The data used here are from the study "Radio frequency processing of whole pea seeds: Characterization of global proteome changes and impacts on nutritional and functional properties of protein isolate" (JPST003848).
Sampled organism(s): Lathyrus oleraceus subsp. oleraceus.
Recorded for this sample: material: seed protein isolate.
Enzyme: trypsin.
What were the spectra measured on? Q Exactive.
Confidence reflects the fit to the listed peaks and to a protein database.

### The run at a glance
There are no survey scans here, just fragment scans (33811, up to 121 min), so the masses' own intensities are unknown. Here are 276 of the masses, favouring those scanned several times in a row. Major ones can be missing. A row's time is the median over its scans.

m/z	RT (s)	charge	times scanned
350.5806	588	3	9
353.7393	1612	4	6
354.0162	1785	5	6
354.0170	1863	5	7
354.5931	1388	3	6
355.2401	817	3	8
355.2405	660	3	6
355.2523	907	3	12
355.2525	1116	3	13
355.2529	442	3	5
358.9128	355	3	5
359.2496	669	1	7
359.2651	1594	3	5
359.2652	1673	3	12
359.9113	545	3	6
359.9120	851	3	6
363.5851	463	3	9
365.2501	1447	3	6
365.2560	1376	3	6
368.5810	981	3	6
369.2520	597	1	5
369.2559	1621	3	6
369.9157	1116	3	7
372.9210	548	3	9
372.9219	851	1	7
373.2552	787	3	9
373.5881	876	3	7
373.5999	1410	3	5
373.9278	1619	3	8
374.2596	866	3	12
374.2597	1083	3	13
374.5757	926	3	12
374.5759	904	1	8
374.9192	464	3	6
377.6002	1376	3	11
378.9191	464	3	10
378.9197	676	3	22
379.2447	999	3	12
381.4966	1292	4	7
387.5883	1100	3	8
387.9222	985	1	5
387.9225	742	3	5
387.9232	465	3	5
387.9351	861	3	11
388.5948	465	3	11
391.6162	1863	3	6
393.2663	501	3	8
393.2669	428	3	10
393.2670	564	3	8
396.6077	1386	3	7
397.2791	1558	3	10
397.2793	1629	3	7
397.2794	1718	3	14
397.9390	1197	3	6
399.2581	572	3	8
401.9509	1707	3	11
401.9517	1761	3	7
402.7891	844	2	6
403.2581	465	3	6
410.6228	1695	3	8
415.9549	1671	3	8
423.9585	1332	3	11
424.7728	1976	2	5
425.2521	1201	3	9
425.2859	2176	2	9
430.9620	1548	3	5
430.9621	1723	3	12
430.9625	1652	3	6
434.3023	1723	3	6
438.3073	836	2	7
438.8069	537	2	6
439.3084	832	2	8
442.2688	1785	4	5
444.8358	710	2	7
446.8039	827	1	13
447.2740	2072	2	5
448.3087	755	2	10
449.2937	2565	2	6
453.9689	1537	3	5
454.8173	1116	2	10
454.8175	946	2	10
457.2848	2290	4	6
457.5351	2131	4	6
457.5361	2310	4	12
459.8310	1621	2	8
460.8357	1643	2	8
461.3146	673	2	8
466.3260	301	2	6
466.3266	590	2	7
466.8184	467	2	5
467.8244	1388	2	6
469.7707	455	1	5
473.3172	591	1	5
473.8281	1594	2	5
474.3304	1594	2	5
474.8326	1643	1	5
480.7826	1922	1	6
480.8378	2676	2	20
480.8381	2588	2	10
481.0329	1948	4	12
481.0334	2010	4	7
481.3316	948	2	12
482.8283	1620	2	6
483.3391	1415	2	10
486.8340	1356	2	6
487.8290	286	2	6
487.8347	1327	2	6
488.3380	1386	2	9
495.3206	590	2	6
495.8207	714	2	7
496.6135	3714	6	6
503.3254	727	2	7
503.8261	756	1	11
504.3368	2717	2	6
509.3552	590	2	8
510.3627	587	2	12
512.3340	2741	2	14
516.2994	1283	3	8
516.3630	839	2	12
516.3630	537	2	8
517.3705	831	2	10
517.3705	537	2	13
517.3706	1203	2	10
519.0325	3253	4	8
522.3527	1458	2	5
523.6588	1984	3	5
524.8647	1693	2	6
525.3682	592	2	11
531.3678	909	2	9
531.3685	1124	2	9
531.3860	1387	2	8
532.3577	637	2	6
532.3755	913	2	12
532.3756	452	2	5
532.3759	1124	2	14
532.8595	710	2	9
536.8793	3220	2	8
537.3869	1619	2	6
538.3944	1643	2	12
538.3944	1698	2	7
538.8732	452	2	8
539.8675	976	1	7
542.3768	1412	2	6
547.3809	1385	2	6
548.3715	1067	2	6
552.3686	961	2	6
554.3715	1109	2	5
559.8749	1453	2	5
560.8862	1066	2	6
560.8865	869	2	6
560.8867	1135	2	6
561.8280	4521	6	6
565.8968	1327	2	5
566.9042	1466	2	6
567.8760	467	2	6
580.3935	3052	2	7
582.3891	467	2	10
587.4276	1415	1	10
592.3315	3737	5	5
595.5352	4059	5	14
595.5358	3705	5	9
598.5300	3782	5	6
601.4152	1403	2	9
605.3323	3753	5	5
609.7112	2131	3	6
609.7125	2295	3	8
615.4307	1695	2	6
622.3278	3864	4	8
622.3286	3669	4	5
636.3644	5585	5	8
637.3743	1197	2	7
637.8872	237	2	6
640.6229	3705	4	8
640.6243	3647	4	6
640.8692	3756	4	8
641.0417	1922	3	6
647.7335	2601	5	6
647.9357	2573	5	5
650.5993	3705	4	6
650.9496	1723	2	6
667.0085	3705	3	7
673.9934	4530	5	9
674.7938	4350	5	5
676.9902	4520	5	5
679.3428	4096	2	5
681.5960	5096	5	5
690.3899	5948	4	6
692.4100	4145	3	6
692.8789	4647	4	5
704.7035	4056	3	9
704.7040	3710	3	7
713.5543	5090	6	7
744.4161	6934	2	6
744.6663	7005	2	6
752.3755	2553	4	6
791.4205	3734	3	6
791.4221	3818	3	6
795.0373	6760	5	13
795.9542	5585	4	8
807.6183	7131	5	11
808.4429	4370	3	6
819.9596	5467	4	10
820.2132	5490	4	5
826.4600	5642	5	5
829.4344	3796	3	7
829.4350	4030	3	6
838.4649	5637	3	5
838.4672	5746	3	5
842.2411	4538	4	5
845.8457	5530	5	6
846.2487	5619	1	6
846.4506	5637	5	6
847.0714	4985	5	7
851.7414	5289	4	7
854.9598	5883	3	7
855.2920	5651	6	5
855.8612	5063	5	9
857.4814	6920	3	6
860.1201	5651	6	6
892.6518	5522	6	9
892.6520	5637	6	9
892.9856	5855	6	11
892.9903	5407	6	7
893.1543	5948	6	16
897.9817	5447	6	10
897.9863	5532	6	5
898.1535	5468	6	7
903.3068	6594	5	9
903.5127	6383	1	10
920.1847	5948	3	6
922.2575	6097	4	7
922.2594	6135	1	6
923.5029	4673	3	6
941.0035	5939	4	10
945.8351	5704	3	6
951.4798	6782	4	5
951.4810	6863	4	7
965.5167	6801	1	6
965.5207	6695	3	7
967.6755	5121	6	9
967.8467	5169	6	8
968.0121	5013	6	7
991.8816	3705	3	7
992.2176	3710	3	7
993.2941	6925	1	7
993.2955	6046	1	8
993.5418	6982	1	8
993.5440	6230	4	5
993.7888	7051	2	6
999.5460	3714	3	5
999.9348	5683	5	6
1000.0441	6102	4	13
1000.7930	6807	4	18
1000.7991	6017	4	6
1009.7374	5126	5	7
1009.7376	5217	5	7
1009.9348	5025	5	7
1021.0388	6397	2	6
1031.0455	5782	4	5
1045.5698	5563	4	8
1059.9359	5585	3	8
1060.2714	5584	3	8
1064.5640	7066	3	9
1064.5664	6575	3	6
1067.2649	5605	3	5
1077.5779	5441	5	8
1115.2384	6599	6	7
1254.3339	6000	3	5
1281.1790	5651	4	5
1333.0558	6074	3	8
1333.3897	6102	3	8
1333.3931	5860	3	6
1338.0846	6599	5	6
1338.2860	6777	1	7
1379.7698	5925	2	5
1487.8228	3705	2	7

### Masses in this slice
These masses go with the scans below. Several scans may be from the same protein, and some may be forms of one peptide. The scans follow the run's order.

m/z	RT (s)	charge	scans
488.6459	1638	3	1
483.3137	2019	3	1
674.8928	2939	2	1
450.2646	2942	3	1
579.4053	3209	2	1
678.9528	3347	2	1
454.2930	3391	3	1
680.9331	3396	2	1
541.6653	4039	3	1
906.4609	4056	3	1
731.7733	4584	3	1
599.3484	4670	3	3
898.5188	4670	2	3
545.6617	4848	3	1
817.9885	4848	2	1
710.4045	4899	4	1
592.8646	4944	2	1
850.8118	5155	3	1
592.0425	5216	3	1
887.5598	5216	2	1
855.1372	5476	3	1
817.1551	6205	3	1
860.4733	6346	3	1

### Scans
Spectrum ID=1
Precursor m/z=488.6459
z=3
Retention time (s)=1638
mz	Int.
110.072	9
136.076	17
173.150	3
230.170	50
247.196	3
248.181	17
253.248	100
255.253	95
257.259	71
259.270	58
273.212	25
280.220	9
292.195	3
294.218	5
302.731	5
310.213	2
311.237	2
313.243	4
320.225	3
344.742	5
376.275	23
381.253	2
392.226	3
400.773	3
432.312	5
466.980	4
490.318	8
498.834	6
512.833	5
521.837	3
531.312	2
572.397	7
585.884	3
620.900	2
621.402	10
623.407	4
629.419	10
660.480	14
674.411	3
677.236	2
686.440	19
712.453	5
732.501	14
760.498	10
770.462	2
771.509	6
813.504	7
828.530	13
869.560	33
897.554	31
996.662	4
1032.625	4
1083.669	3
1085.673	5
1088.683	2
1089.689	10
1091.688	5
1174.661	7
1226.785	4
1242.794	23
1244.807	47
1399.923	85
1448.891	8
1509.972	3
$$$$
Annotation:
- y1, 376.28
- y3, 572.40
- y4, 629.42
- b1++, 294.22
- b2++, 344.74
- y5-CH4SO, 712.45
- y6-CH4SO, 813.50
- b3-CH4SO, 771.51
- b4-CH4SO, 828.53
- a2, 660.48
- tag ion, 230.17
Suggested sequence: [TMT6plex]-K[TMT6plex]TM[Oxidation]GPVK[TMT6plex] (confidence 0.90)

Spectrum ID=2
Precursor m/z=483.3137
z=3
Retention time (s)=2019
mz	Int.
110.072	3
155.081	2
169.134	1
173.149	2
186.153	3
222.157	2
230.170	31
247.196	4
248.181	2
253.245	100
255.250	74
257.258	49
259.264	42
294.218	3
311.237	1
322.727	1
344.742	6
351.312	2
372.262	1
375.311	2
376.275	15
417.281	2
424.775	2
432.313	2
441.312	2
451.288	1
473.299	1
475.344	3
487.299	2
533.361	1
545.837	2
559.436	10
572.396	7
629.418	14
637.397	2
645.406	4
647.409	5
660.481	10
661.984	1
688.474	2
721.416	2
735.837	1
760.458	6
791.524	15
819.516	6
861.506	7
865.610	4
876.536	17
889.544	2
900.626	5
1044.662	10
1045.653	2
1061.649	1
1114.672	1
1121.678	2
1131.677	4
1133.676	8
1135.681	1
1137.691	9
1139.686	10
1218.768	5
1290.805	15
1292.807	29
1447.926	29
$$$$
Against scan 1, this peptide measures about 16.00 Da lighter. The peaks in common include scan 1's b1++, b2++, y1, y3 and y4.
Annotation:
- y1, 376.28
- y2, 475.34
- y3, 572.40
- y4, 629.42
- y5, 760.46
- y6, 861.51
- b1++, 294.22
- b2, 688.47
- b2++, 344.74
- b3, 819.52
- b4, 876.54
- b5++, 487.30
- a1, 559.44
- a2, 660.48
- a3, 791.52
- precursor, 1447.93
- tag ion, 230.17
Suggested sequence: [TMT6plex]-K[TMT6plex]TMGPVK[TMT6plex] (confidence 0.99)

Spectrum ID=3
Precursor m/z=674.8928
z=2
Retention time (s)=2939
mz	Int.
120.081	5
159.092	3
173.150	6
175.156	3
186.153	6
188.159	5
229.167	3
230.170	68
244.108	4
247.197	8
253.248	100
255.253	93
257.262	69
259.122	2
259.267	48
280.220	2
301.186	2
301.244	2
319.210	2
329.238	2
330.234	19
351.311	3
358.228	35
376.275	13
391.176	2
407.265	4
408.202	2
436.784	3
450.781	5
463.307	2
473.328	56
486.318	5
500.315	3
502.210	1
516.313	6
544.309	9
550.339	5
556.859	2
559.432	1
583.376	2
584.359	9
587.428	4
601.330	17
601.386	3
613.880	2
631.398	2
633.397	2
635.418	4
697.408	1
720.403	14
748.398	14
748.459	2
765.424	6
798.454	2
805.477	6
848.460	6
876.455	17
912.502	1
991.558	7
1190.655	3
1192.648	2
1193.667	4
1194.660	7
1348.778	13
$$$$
Annotation:
- y1, 376.28
- y2, 473.33
- y3, 601.39
- y4, 748.46
- y5, 805.48
- y6, 991.56
- b1, 358.23
- b2, 544.31
- b3, 601.33
- b4, 748.40
- b5, 876.46
- y3-H2O, 583.38
- y3-NH3, 584.36
- a1, 330.23
- a2, 516.31
- a4, 720.40
- a5, 848.46
- precursor, 1348.78
- WGF internal, 391.18
- immonium F, 120.08
- immonium W, 159.09
- tag ion, 230.17
Suggested sequence: [TMT6plex]-QWGFQPK[TMT6plex] (confidence 0.99)

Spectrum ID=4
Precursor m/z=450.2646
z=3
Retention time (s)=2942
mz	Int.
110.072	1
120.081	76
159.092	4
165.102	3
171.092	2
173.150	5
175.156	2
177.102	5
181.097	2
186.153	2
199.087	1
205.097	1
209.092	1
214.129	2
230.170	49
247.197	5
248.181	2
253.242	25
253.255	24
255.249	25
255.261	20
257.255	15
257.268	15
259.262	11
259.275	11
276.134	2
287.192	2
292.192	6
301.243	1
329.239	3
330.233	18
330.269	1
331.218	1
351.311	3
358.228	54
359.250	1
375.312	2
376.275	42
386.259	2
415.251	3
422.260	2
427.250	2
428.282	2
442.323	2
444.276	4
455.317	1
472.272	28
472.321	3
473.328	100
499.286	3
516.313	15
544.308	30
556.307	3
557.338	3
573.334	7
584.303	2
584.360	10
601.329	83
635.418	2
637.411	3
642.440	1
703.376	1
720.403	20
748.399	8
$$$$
Same neutral mass as scan 3, at another charge and at about the same time. Recurring here: scan 3's b1, b2, b3, b4, y1 and y2.
Annotation:
- y1, 376.28
- y2, 473.33
- b1, 358.23
- b2, 544.31
- b3, 601.33
- b4, 748.40
- y1-NH3, 359.25
- y2-H2O, 455.32
- y3-NH3, 584.36
- b3-NH3, 584.30
- a1, 330.23
- a2, 516.31
- a3, 573.33
- a4, 720.40
- GF-CO internal, 177.10
- GF internal, 205.10
- FQ internal, 276.13
- immonium F, 120.08
- immonium W, 159.09
- tag ion, 230.17
Suggested sequence: [TMT6plex]-QWGFQPK[TMT6plex] (confidence 0.95)

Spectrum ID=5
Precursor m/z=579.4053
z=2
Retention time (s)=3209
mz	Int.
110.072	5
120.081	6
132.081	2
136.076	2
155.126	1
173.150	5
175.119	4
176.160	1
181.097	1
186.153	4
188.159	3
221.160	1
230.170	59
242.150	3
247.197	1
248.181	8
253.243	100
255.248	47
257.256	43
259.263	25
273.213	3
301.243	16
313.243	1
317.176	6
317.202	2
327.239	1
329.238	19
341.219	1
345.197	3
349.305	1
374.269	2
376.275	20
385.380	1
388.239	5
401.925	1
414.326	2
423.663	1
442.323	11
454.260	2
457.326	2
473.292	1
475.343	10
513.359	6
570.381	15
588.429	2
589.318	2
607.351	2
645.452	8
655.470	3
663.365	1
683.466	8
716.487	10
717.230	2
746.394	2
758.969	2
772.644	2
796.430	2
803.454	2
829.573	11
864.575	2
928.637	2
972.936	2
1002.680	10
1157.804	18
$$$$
Annotation:
- y1, 376.28
- y2, 475.34
- y3, 588.43
- y4, 645.45
- y5, 716.49
- y6, 829.57
- b1, 329.24
- b2, 442.32
- b3, 513.36
- b4, 570.38
- b5, 683.47
- a1, 301.24
- a2, 414.33
- a5, 655.47
- precursor, 1157.80
- IAG internal, 242.15
- AGIV internal, 341.22
- tag ion, 230.17
Suggested sequence: [TMT6plex]-VIAGIVK[TMT6plex] (confidence 0.99)

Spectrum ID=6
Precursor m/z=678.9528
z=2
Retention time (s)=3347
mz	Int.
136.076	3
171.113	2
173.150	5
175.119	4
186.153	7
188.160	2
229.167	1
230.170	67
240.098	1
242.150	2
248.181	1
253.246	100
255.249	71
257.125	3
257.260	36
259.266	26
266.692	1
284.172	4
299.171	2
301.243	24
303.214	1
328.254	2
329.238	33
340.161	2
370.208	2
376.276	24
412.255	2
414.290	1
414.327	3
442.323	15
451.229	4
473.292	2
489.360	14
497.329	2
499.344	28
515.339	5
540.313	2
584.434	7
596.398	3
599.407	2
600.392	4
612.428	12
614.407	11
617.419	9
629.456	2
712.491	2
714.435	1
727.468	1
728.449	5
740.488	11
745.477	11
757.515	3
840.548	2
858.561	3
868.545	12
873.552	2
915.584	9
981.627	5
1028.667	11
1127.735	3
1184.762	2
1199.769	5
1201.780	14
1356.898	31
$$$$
Annotation:
- y1, 376.28
- y2, 489.36
- y3, 617.42
- y4, 745.48
- y5, 858.56
- y6, 915.58
- y7, 1028.67
- b1, 329.24
- b2, 442.32
- b3, 499.34
- b4, 612.43
- b5, 740.49
- b6, 868.55
- b7, 981.63
- y3-H2O, 599.41
- y3-NH3, 600.39
- y4-H2O, 727.47
- y4-NH3, 728.45
- a1, 301.24
- a2, 414.33
- a4, 584.43
- a5, 712.49
- a6, 840.55
- precursor, 1356.90
- GIQ internal, 299.17
- IQQ internal, 370.21
- LGIQ internal, 412.26
- tag ion, 230.17
Suggested sequence: [TMT6plex]-VLGIQQIK[TMT6plex] (confidence 0.98)

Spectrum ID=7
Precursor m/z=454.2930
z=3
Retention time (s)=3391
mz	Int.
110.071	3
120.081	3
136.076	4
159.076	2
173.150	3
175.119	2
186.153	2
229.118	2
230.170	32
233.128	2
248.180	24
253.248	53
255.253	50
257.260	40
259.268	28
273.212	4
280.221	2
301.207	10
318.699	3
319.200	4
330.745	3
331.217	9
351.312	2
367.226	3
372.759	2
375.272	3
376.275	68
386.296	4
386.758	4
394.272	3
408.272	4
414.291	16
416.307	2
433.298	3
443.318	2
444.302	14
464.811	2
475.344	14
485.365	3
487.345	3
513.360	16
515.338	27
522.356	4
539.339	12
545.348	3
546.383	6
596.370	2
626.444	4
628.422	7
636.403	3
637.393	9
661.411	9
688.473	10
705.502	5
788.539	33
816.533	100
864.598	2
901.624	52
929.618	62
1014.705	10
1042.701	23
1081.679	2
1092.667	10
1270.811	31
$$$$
Annotation:
- y1, 376.28
- y2, 539.34
- y3++, 318.70
- y4++, 367.23
- b1, 331.22
- b2, 444.30
- b3, 515.34
- b4, 628.42
- a2, 416.31
- a3, 487.35
- immonium Y, 136.08
- tag ion, 230.17
Suggested sequence: [TMT6plex]-TIALPPYK[TMT6plex] (confidence 0.99)

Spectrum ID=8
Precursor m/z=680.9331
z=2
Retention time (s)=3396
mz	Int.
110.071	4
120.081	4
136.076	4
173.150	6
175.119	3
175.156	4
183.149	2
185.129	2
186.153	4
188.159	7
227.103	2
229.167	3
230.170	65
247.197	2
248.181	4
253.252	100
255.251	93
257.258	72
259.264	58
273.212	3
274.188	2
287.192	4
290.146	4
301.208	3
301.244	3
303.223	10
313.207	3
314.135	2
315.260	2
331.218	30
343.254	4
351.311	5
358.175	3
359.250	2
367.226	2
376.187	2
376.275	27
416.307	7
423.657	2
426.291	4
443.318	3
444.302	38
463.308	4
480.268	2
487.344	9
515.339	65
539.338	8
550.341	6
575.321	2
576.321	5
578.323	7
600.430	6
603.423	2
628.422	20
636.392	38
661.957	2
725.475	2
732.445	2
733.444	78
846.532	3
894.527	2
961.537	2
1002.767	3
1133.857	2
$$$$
Same neutral mass as scan 7, at another charge and at about the same time. Recurring here: scan 7's b1, b2, b3, b4, y1, y2 and y4++.
Annotation:
- y1, 376.28
- y2, 539.34
- y3, 636.39
- y4, 733.44
- y4++, 367.23
- y5, 846.53
- b1, 331.22
- b2, 444.30
- b3, 515.34
- b4, 628.42
- b5, 725.48
- y1-NH3, 359.25
- b2-H2O, 426.29
- a1, 303.22
- a2, 416.31
- a3, 487.34
- a4, 600.43
- PPY internal, 358.18
- immonium Y, 136.08
- tag ion, 230.17
Suggested sequence: [TMT6plex]-TIALPPYK[TMT6plex] (confidence 0.99)

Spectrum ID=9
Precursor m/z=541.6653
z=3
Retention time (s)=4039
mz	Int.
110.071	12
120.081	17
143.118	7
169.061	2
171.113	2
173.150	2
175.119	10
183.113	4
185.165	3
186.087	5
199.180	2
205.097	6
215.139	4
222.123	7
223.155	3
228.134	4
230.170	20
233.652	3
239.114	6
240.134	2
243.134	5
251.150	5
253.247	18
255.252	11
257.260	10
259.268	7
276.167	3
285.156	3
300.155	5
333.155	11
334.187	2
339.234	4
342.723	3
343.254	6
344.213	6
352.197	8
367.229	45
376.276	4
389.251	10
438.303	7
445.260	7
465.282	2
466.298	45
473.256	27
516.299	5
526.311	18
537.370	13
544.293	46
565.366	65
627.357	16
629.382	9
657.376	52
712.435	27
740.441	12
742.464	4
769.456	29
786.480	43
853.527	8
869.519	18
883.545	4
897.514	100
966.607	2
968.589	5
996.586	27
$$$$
Annotation:
- y1, 175.12
- y2, 276.17
- y3, 389.25
- y4, 526.31
- y5, 627.36
- y6, 740.44
- y7, 853.53
- y8, 966.61
- b1, 344.21
- b2, 473.26
- b3, 544.29
- b4, 657.38
- b6, 883.55
- a2, 445.26
- a3, 516.30
- a4, 629.38
- LTH-H2O internal, 334.19
- LTH internal, 352.20
- LLTH internal, 465.28
- immonium H, 110.07
- tag ion, 230.17
Suggested sequence: [TMT6plex]-NEALLLLTHLTR (confidence 0.99)

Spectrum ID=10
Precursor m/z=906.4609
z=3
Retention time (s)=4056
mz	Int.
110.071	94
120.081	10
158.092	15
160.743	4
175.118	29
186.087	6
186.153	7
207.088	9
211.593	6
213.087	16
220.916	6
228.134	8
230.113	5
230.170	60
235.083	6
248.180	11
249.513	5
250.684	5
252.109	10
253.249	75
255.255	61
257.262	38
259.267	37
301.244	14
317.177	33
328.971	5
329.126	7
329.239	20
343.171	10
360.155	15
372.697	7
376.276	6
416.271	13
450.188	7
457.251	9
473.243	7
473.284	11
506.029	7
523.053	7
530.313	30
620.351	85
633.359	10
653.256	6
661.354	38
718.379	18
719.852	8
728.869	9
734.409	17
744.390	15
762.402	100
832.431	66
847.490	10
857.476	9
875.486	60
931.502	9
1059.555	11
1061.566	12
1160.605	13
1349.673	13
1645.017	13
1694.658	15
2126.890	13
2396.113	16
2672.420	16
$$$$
Annotation:
- y1, 175.12
- y4, 473.28
- y5, 620.35
- y7, 832.43
- y8, 931.50
- y9, 1059.56
- y10, 1160.61
- b1, 329.24
- b2, 416.27
- b3, 530.31
- b4, 661.35
- b5, 762.40
- b6, 875.49
- b7, 1061.57
- b11++, 728.87
- y1-NH3, 158.09
- y3-NH3, 343.17
- y8-H2O++, 457.25
- b5-H2O, 744.39
- b6-H2O, 857.48
- b11-H2O++, 719.85
- a1, 301.24
- a4, 633.36
- a5, 734.41
- a6, 847.49
- NA internal, 186.09
- PD internal, 213.09
- QV internal, 228.13
- TQ internal, 230.11
- NH internal, 252.11
- PDF internal, 360.16
- PDFL internal, 473.24
- immonium H, 110.07
- immonium F, 120.08
- tag ion, 230.17
Suggested sequence: [TMT6plex]-VSNMTIWGNHSTTQVPDFLNAR (confidence 0.99)

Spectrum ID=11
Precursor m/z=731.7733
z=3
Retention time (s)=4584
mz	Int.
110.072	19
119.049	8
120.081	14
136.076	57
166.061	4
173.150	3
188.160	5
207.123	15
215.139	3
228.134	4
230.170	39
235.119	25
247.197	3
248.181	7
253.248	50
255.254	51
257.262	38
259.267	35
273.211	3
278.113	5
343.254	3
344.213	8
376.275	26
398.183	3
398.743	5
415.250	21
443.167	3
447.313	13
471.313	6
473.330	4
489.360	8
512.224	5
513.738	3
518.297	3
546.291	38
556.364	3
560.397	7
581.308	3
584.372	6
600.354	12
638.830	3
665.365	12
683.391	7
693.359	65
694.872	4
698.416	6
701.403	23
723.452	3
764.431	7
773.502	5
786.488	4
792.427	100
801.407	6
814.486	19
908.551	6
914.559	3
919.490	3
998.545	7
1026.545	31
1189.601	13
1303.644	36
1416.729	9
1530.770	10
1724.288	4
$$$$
Annotation:
- y1, 376.28
- y2, 447.31
- y3, 584.37
- y4, 698.42
- y6, 908.55
- b3, 471.31
- b4, 600.35
- b5, 701.40
- b6, 814.49
- b5-H2O, 683.39
- a6, 786.49
- immonium H, 110.07
- tag ion, 230.17
Suggested sequence: [TMT6plex]-GALETLVSALTPINHAK[TMT6plex] (confidence 0.99)

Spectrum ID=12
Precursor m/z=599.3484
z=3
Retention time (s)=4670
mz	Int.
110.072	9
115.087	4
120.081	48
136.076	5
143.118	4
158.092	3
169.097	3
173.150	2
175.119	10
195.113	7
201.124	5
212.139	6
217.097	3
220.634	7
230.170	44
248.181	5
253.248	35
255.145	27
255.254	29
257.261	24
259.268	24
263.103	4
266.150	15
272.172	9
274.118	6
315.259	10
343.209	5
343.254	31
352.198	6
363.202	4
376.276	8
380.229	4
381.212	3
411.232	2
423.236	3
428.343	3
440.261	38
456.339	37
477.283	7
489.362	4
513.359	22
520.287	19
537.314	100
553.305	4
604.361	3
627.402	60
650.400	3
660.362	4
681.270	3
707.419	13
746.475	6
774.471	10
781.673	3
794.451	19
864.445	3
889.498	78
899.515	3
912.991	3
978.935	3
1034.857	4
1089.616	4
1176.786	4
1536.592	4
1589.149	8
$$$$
Annotation:
- y1, 175.12
- y2, 272.17
- y3, 343.21
- y4, 440.26
- y4++, 220.63
- y5, 537.31
- y6, 650.40
- y7, 707.42
- y8, 794.45
- b1, 343.25
- b2, 456.34
- b3, 513.36
- b4, 627.40
- b5, 774.47
- b6, 889.50
- b8, 1089.62
- y1-NH3, 158.09
- y2-NH3, 255.15
- y4-NH3, 423.24
- y5-NH3, 520.29
- a1, 315.26
- a2, 428.34
- a5, 746.48
- PA internal, 169.10
- PP internal, 195.11
- LS internal, 201.12
- FD internal, 263.10
- PPA internal, 266.15
- PPAP internal, 363.20
- immonium F, 120.08
- tag ion, 230.17
Suggested sequence: [TMT6plex]-LLGNFDLSGIPPAPR (confidence 0.99)

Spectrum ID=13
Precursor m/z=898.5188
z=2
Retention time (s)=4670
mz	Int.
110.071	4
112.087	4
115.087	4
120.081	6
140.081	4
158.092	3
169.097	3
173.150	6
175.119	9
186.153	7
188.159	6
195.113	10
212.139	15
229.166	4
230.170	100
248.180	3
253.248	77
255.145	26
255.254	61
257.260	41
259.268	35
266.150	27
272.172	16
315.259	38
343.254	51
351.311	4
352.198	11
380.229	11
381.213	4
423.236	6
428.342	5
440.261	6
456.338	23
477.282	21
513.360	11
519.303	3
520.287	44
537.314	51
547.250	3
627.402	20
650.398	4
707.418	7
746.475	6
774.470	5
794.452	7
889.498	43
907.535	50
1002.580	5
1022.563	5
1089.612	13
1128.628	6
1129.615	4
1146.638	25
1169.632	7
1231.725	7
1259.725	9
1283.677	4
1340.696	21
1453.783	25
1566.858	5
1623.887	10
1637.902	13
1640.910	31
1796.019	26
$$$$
The same neutral mass as scan 12, at another charge and at about the same time. Recurring here: that scan's b8, y1, y2, y4, y5, y6, y7 and y8.
Annotation:
- y1, 175.12
- y2, 272.17
- y4, 440.26
- y5, 537.31
- y6, 650.40
- y7, 707.42
- y8, 794.45
- y9, 907.54
- y10, 1022.56
- y11, 1169.63
- y12, 1283.68
- y13, 1340.70
- y14, 1453.78
- b1, 343.25
- b2, 456.34
- b3, 513.36
- b4, 627.40
- b5, 774.47
- b6, 889.50
- b7, 1002.58
- b8, 1089.61
- b9, 1146.64
- b10, 1259.73
- y1-NH3, 158.09
- y2-NH3, 255.15
- y4-NH3, 423.24
- y5-NH3, 520.29
- b9-H2O, 1128.63
- b9-NH3, 1129.62
- a1, 315.26
- a2, 428.34
- a5, 746.48
- a10, 1231.73
- precursor, 1796.02
- PA internal, 169.10
- PP internal, 195.11
- PPA internal, 266.15
- immonium R-NH3, 112.09
- immonium F, 120.08
- tag ion, 230.17
Suggested sequence: [TMT6plex]-LLGNFDLSGIPPAPR (confidence 0.99)

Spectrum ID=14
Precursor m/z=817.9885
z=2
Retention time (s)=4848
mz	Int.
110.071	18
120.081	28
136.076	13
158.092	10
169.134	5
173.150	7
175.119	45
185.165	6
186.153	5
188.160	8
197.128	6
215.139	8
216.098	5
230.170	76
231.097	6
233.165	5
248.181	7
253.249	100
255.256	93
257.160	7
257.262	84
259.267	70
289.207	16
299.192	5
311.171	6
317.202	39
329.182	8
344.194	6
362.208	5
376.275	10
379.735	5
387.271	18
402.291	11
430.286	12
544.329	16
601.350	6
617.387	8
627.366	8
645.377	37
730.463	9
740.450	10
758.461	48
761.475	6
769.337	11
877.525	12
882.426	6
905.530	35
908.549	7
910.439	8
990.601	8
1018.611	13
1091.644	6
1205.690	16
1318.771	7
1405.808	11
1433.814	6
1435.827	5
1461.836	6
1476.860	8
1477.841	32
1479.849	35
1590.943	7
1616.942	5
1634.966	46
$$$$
Annotation:
- y1, 175.12
- y3, 387.27
- y8, 990.60
- y9, 1091.64
- y10, 1205.69
- y11, 1318.77
- b1, 317.20
- b2, 430.29
- b3, 544.33
- b4, 645.38
- b5, 758.46
- b6, 905.53
- b7, 1018.61
- y1-NH3, 158.09
- y2-NH3, 257.16
- b4-H2O, 627.37
- b5-H2O, 740.45
- a1, 289.21
- a2, 402.29
- a5, 730.46
- precursor, 1634.97
- INT-H2O internal, 311.17
- INT internal, 329.18
- TLF-H2O internal, 344.19
- TLF internal, 362.21
- immonium F, 120.08
- tag ion, 230.17
Suggested sequence: [TMT6plex]-SINTLFLTELVR (confidence 0.99)

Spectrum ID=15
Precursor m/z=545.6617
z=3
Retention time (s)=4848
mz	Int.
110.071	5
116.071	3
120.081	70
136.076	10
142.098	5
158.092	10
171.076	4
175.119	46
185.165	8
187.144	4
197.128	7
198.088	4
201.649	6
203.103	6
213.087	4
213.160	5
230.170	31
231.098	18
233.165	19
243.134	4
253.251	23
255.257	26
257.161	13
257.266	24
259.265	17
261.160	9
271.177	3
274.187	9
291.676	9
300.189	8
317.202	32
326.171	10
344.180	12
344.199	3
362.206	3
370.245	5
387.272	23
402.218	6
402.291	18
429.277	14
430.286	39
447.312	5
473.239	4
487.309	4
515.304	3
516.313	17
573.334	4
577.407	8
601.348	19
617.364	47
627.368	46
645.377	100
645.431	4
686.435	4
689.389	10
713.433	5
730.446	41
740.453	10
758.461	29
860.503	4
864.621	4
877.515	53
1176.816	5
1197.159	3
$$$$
The same neutral mass as scan 14, in a different charge state and at about the same time. Recurring here: scan 14's b1, b2, b4, b5, y1 and y3.
Annotation:
- y1, 175.12
- y2, 274.19
- y3, 387.27
- y4, 516.31
- y5, 617.36
- y6, 730.45
- y7, 877.52
- b1, 317.20
- b2, 430.29
- b4, 645.38
- b5, 758.46
- y1-NH3, 158.09
- y2-NH3, 257.16
- y3-NH3, 370.25
- b4-H2O, 627.37
- b5-H2O, 740.45
- a2, 402.29
- LV-CO internal, 185.17
- TE-CO internal, 203.10
- TE-H2O internal, 213.09
- LV internal, 213.16
- TE internal, 231.10
- LF-CO internal, 233.17
- EL internal, 243.13
- LF internal, 261.16
- LTE-H2O internal, 326.17
- LTE internal, 344.18
- TLF-H2O internal, 344.20
- TLF internal, 362.21
- immonium F, 120.08
- tag ion, 230.17
Suggested sequence: [TMT6plex]-SINTLFLTELVR (confidence 0.99)

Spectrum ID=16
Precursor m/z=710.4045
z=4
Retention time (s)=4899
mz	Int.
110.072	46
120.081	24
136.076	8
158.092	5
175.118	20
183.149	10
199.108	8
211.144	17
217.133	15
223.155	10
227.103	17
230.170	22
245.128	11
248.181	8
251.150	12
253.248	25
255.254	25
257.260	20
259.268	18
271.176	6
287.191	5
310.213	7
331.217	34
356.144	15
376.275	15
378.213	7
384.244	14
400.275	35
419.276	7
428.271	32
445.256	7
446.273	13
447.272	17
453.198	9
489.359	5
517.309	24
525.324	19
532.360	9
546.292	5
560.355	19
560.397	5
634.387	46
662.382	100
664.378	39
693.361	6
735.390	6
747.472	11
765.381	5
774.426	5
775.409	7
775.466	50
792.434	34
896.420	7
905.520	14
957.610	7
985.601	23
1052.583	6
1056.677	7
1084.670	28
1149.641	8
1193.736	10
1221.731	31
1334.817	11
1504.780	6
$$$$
Annotation:
- y1, 175.12
- y4, 446.27
- y5, 517.31
- y6, 664.38
- y7, 792.43
- y8, 905.52
- y9, 1052.58
- y10, 1149.64
- y13, 1504.78
- b1, 331.22
- b2, 428.27
- b3, 525.32
- b4, 662.38
- b5, 775.47
- b7, 985.60
- b8, 1084.67
- b9, 1221.73
- b10, 1334.82
- y1-NH3, 158.09
- y2-NH3, 271.18
- y7-H2O, 774.43
- y7-NH3, 775.41
- a2, 400.28
- a4, 634.39
- a5, 747.47
- a7, 957.61
- a8, 1056.68
- a9, 1193.74
- IP-CO internal, 183.15
- PE-CO internal, 199.11
- IP internal, 211.14
- PF-CO internal, 217.13
- HI-CO internal, 223.16
- PE internal, 227.10
- PF internal, 245.13
- HI internal, 251.15
- PLV internal, 310.21
- PEE internal, 356.14
- PPHI internal, 445.26
- PLVH internal, 447.27
- PEEP internal, 453.20
- PLVHL internal, 560.36
- immonium H, 110.07
- immonium F, 120.08
- tag ion, 230.17
Suggested sequence: [TMT6plex]-TPPHIPLVHLPEEPFLQFASALR (confidence 0.99)

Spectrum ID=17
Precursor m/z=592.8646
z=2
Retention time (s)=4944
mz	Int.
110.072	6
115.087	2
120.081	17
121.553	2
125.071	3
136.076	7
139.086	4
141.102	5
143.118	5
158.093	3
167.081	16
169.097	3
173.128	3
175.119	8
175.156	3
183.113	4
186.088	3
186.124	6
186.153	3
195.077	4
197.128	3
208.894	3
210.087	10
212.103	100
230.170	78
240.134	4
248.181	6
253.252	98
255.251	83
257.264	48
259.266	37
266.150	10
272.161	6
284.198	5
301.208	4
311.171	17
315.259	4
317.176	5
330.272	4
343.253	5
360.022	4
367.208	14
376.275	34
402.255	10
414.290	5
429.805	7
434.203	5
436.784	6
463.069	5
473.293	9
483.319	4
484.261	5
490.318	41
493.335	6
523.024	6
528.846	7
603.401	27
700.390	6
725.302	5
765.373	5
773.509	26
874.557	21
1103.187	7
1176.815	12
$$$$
Annotation: no assignments
Suggested sequence: no reliable match

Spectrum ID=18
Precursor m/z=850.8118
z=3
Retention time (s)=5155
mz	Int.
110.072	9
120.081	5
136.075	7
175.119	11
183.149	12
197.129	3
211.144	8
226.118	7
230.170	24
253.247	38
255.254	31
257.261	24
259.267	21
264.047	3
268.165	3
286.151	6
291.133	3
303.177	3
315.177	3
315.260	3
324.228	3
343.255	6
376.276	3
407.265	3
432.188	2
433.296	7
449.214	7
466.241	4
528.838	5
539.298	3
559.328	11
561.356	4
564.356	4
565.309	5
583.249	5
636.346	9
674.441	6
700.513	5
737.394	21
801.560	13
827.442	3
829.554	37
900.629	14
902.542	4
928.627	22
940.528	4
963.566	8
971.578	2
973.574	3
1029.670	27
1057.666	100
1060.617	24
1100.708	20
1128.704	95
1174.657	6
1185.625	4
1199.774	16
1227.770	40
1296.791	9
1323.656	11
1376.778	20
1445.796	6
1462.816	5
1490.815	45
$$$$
Annotation:
- y1, 175.12
- y2, 303.18
- y3, 466.24
- y4, 565.31
- y5, 636.35
- y6, 737.39
- y8, 963.57
- y9, 1060.62
- y10, 1174.66
- y11, 1323.66
- b1, 343.26
- b2, 700.51
- b3, 829.55
- b4, 928.63
- b5, 1057.67
- b6, 1128.70
- b7, 1227.77
- b8, 1376.78
- b9, 1490.82
- y2-NH3, 286.15
- y3-NH3, 449.21
- a1, 315.26
- a3, 801.56
- a4, 900.63
- a5, 1029.67
- a6, 1100.71
- a7, 1199.77
- a9, 1462.82
- PI-CO internal, 183.15
- PI internal, 211.14
- C[+45.9877]N internal, 264.05
- PII internal, 324.23
- immonium Y, 136.08
- tag ion, 230.17
Suggested sequence: [+229.1629]-LK[+229.1629]EVEAVC[+45.9877]NPIITAVYQR (confidence 0.90)

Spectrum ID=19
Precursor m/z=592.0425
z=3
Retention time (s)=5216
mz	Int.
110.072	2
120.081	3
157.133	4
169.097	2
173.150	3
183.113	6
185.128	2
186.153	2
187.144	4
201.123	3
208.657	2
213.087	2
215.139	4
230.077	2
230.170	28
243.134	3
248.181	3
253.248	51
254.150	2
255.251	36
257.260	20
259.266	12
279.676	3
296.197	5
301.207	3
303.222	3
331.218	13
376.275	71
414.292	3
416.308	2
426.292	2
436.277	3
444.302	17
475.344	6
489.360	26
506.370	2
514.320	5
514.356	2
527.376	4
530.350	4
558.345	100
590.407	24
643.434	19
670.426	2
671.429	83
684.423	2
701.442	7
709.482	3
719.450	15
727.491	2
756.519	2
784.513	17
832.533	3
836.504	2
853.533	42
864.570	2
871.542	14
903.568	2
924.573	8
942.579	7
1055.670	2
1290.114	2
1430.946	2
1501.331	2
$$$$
Annotation:
- y1, 376.28
- y2, 489.36
- y3, 590.41
- y4, 719.45
- y5, 832.53
- y6, 903.57
- b1, 331.22
- b2, 444.30
- b3, 558.35
- b4, 671.43
- b5, 784.51
- b6, 871.54
- b7, 942.58
- b8, 1055.67
- y4-H2O, 701.44
- b2-H2O, 426.29
- b6-H2O, 853.53
- b7-H2O, 924.57
- a1, 303.22
- a2, 416.31
- a3, 530.35
- a4, 643.43
- a5, 756.52
- AL-CO internal, 157.13
- LS-H2O internal, 183.11
- AL internal, 185.13
- TI-CO internal, 187.14
- LS internal, 201.12
- TI internal, 215.14
- LE internal, 243.13
- tag ion, 230.17
Suggested sequence: [TMT6plex]-TINLLSALETIK[TMT6plex] (confidence 0.99)

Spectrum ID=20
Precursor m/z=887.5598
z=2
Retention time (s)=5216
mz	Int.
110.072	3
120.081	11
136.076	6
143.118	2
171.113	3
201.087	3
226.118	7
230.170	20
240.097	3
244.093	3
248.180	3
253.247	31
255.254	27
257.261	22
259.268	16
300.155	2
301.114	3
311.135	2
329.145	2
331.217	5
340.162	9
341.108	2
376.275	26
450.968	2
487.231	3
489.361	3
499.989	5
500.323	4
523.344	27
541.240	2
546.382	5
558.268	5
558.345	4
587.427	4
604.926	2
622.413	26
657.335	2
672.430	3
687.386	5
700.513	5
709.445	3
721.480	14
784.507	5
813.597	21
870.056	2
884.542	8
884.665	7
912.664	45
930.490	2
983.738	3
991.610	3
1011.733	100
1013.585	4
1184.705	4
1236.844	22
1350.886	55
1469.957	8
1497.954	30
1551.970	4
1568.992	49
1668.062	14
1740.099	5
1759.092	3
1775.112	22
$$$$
Same neutral mass as scan 19, in a different charge state and at about the same time. The peaks in common include scan 19's b1, b3, b5, y1 and y2.
Annotation:
- y1, 376.28
- y2, 489.36
- b1, 331.22
- b3, 558.35
- b5, 784.51
- b9, 1184.71
- tag ion, 230.17
Suggested sequence: [TMT6plex]-TINLLSALETIK[TMT6plex] (confidence 0.90)

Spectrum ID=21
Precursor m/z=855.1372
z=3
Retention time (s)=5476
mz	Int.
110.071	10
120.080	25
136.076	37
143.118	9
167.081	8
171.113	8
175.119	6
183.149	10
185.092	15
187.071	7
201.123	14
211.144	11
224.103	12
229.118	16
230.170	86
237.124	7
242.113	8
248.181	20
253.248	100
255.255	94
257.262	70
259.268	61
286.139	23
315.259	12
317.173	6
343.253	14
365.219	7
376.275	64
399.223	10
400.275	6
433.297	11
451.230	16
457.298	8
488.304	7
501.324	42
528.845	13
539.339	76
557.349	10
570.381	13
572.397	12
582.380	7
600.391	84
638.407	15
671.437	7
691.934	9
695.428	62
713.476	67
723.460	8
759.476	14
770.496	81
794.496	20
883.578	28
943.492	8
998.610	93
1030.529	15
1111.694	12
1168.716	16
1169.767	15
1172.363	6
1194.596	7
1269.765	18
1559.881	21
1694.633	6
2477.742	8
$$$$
Annotation:
- y1, 376.28
- y2, 539.34
- y3, 638.41
- y4, 695.43
- y5, 794.50
- y6, 943.49
- y7, 1030.53
- b1, 343.25
- b2, 400.28
- b3, 501.32
- b4, 600.39
- b5, 713.48
- b6, 770.50
- b7, 883.58
- b8, 998.61
- b9, 1111.69
- b10, 1168.72
- b11, 1269.77
- b4-H2O, 582.38
- a1, 315.26
- a4, 572.40
- IG-CO internal, 143.12
- IG internal, 171.11
- TV internal, 201.12
- ID internal, 229.12
- GID internal, 286.14
- IGID internal, 399.22
- immonium Y, 136.08
- tag ion, 230.17
Suggested sequence: [+229.1629]-LGTVIGIDLGTTYSC[+45.9877]VGVYK[+229.1629] (confidence 0.90)

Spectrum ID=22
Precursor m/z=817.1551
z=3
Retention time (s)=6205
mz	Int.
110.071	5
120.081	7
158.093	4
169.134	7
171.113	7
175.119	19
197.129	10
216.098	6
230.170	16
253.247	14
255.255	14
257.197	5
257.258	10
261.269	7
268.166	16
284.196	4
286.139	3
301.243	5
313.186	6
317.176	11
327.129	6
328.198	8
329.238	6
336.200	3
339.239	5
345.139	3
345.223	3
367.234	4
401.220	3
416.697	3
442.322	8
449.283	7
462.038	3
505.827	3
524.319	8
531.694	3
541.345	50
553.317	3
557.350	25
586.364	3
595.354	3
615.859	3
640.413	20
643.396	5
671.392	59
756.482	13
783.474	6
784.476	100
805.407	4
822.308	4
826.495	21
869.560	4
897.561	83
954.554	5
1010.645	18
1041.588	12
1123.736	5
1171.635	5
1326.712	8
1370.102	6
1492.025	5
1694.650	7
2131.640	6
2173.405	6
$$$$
Annotation:
- y1, 175.12
- y3, 345.22
- y5, 541.35
- y6, 640.41
- y7, 826.50
- y8, 954.55
- y9, 1041.59
- y12, 1326.71
- b1, 329.24
- b2, 442.32
- b3, 557.35
- b4, 671.39
- b5, 784.48
- b6, 897.56
- b7, 1010.65
- b8, 1123.74
- y1-NH3, 158.09
- y3-NH3, 328.20
- y5-NH3, 524.32
- a1, 301.24
- a4, 643.40
- a5, 756.48
- a6, 869.56
- VP-CO internal, 169.13
- LG internal, 171.11
- VP internal, 197.13
- SQ internal, 216.10
- PVA internal, 268.17
- ILG internal, 284.20
- GVE internal, 286.14
- ESQ-H2O internal, 327.13
- ESQ internal, 345.14
- VPVA internal, 367.23
- tag ion, 230.17
Suggested sequence: [TMT6plex]-VLDNLLILGVESQWVPVAVR (confidence 0.99)

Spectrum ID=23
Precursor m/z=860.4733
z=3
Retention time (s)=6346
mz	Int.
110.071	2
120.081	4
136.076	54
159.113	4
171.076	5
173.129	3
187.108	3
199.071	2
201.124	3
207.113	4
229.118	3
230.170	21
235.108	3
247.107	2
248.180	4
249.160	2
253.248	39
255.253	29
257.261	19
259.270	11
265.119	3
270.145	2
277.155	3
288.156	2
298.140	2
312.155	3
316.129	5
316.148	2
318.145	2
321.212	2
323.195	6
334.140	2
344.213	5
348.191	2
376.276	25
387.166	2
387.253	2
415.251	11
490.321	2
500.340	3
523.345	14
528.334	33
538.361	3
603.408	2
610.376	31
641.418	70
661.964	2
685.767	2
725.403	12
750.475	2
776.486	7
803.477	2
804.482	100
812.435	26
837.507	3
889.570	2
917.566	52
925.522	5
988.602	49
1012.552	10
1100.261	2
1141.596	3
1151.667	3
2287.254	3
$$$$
Annotation:
- y1, 376.28
- y2, 523.35
- y3, 610.38
- y4, 725.40
- y5, 812.44
- y6, 925.52
- y7, 1012.55
- y8, 1141.60
- b1, 344.21
- b2, 415.25
- b3, 528.33
- b4, 641.42
- b5, 804.48
- b6, 917.57
- b7, 988.60
- b8, 1151.67
- a2, 387.25
- a3, 500.34
- a5, 776.49
- a6, 889.57
- SV-CO internal, 159.11
- SL-CO internal, 173.13
- SV internal, 187.11
- SL internal, 201.12
- AY-CO internal, 207.11
- VE internal, 229.12
- AY internal, 235.11
- YT-H2O internal, 247.11
- LY-CO internal, 249.16
- YT internal, 265.12
- TSV-H2O internal, 270.15
- LY internal, 277.16
- TSV internal, 288.16
- SVE-H2O internal, 298.14
- SVE internal, 316.15
- YLA internal, 348.19
- immonium F, 120.08
- immonium Y, 136.08
- tag ion, 230.17
Suggested sequence: [TMT6plex]-NALLYLAYTSVESLSDSFK[TMT6plex] (confidence 0.99)

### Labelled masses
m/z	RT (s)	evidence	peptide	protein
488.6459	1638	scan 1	[TMT6plex]-K[TMT6plex]TM[Oxidation]GPVK[TMT6plex]	Luminal-binding protein 4 (A0A9D4ZUW7)
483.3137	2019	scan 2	[TMT6plex]-K[TMT6plex]TMGPVK[TMT6plex]	Luminal-binding protein 4 (A0A9D4ZUW7)
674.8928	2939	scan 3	[TMT6plex]-QWGFQPK[TMT6plex]	N-acyl-aliphatic-L-amino acid amidohydrolase (A0A9D5A6G7)
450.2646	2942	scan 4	[TMT6plex]-QWGFQPK[TMT6plex]	N-acyl-aliphatic-L-amino acid amidohydrolase (A0A9D5A6G7)
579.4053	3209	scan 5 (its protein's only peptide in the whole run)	[TMT6plex]-VIAGIVK[TMT6plex]	Malonyl-CoA:ACP transacylase (MAT) domain-containing protein (A0A9D4WU58) (rests on one peptide)
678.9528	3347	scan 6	[TMT6plex]-VLGIQQIK[TMT6plex]	26S proteasome non-ATPase regulatory subunit 13 B (A0A9D4YEL6)
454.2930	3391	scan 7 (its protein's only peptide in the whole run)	[TMT6plex]-TIALPPYK[TMT6plex]	Uncharacterized protein (A0A9D4ZYU8) (rests on one peptide)
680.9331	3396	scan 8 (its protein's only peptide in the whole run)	[TMT6plex]-TIALPPYK[TMT6plex]	Uncharacterized protein (A0A9D4ZYU8) (rests on one peptide)
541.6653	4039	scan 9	[TMT6plex]-NEALLLLTHLTR	Golgin candidate 6 (A0A9D5BEQ3)
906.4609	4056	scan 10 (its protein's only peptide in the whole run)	[TMT6plex]-VSNMTIWGNHSTTQVPDFLNAR	Malate dehydrogenase [NADP], chloroplastic (P21528) (rests on one peptide)
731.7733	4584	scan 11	[TMT6plex]-GALETLVSALTPINHAK[TMT6plex]	Golgin candidate 6 (A0A9D5BEQ3)
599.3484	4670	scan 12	[TMT6plex]-LLGNFDLSGIPPAPR	a variant or close relative of Luminal-binding protein 4 (A0A9D4ZUW7)
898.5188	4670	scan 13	[TMT6plex]-LLGNFDLSGIPPAPR	a variant or close relative of Luminal-binding protein 4 (A0A9D4ZUW7)
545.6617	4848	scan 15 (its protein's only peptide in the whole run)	[TMT6plex]-SINTLFLTELVR	4Fe-4S ferredoxin-type domain-containing protein (A0A9D5AST5) (rests on one peptide)
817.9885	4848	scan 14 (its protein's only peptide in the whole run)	[TMT6plex]-SINTLFLTELVR	4Fe-4S ferredoxin-type domain-containing protein (A0A9D5AST5) (rests on one peptide)
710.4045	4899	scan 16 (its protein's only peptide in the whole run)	[TMT6plex]-TPPHIPLVHLPEEPFLQFASALR	Reticulon-like protein (A0A9D4XIC9) (rests on one peptide)
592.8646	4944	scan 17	unlabelled	-
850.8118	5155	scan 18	[+229.1629]-LK[+229.1629]EVEAVC[+45.9877]NPIITAVYQR	Luminal-binding protein 4 (A0A9D4ZUW7)
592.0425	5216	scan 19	[TMT6plex]-TINLLSALETIK[TMT6plex]	Golgin candidate 6 (A0A9D5BEQ3)
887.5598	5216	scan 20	[TMT6plex]-TINLLSALETIK[TMT6plex]	Golgin candidate 6 (A0A9D5BEQ3)
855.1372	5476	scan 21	[+229.1629]-LGTVIGIDLGTTYSC[+45.9877]VGVYK[+229.1629]	Luminal-binding protein 4 (A0A9D4ZUW7)
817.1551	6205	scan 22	[TMT6plex]-VLDNLLILGVESQWVPVAVR	Golgin candidate 6 (A0A9D5BEQ3)
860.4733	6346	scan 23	[TMT6plex]-NALLYLAYTSVESLSDSFK[TMT6plex]	26S proteasome non-ATPase regulatory subunit 13 B (A0A9D4YEL6)

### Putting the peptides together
- Scans 1, 2, 12, 13, 18 and 21: 4 peptides of Luminal-binding protein 4 (KIW84_070677, A0A9D4ZUW7) or of its close relatives.
- Scans 6 and 23: 2 peptides of 26S proteasome non-ATPase regulatory subunit 13 B (KIW84_024065, A0A9D4YEL6). These scans cover residues 180-198 and 349-356 of its 386 residues.
- Scans 9, 11, 19, 20 and 22: 4 peptides of Golgin candidate 6 (KIW84_011357, A0A9D5BEQ3). These scans cover residues 90-106, 188-199, 281-292 and 321-340 of its 917 residues.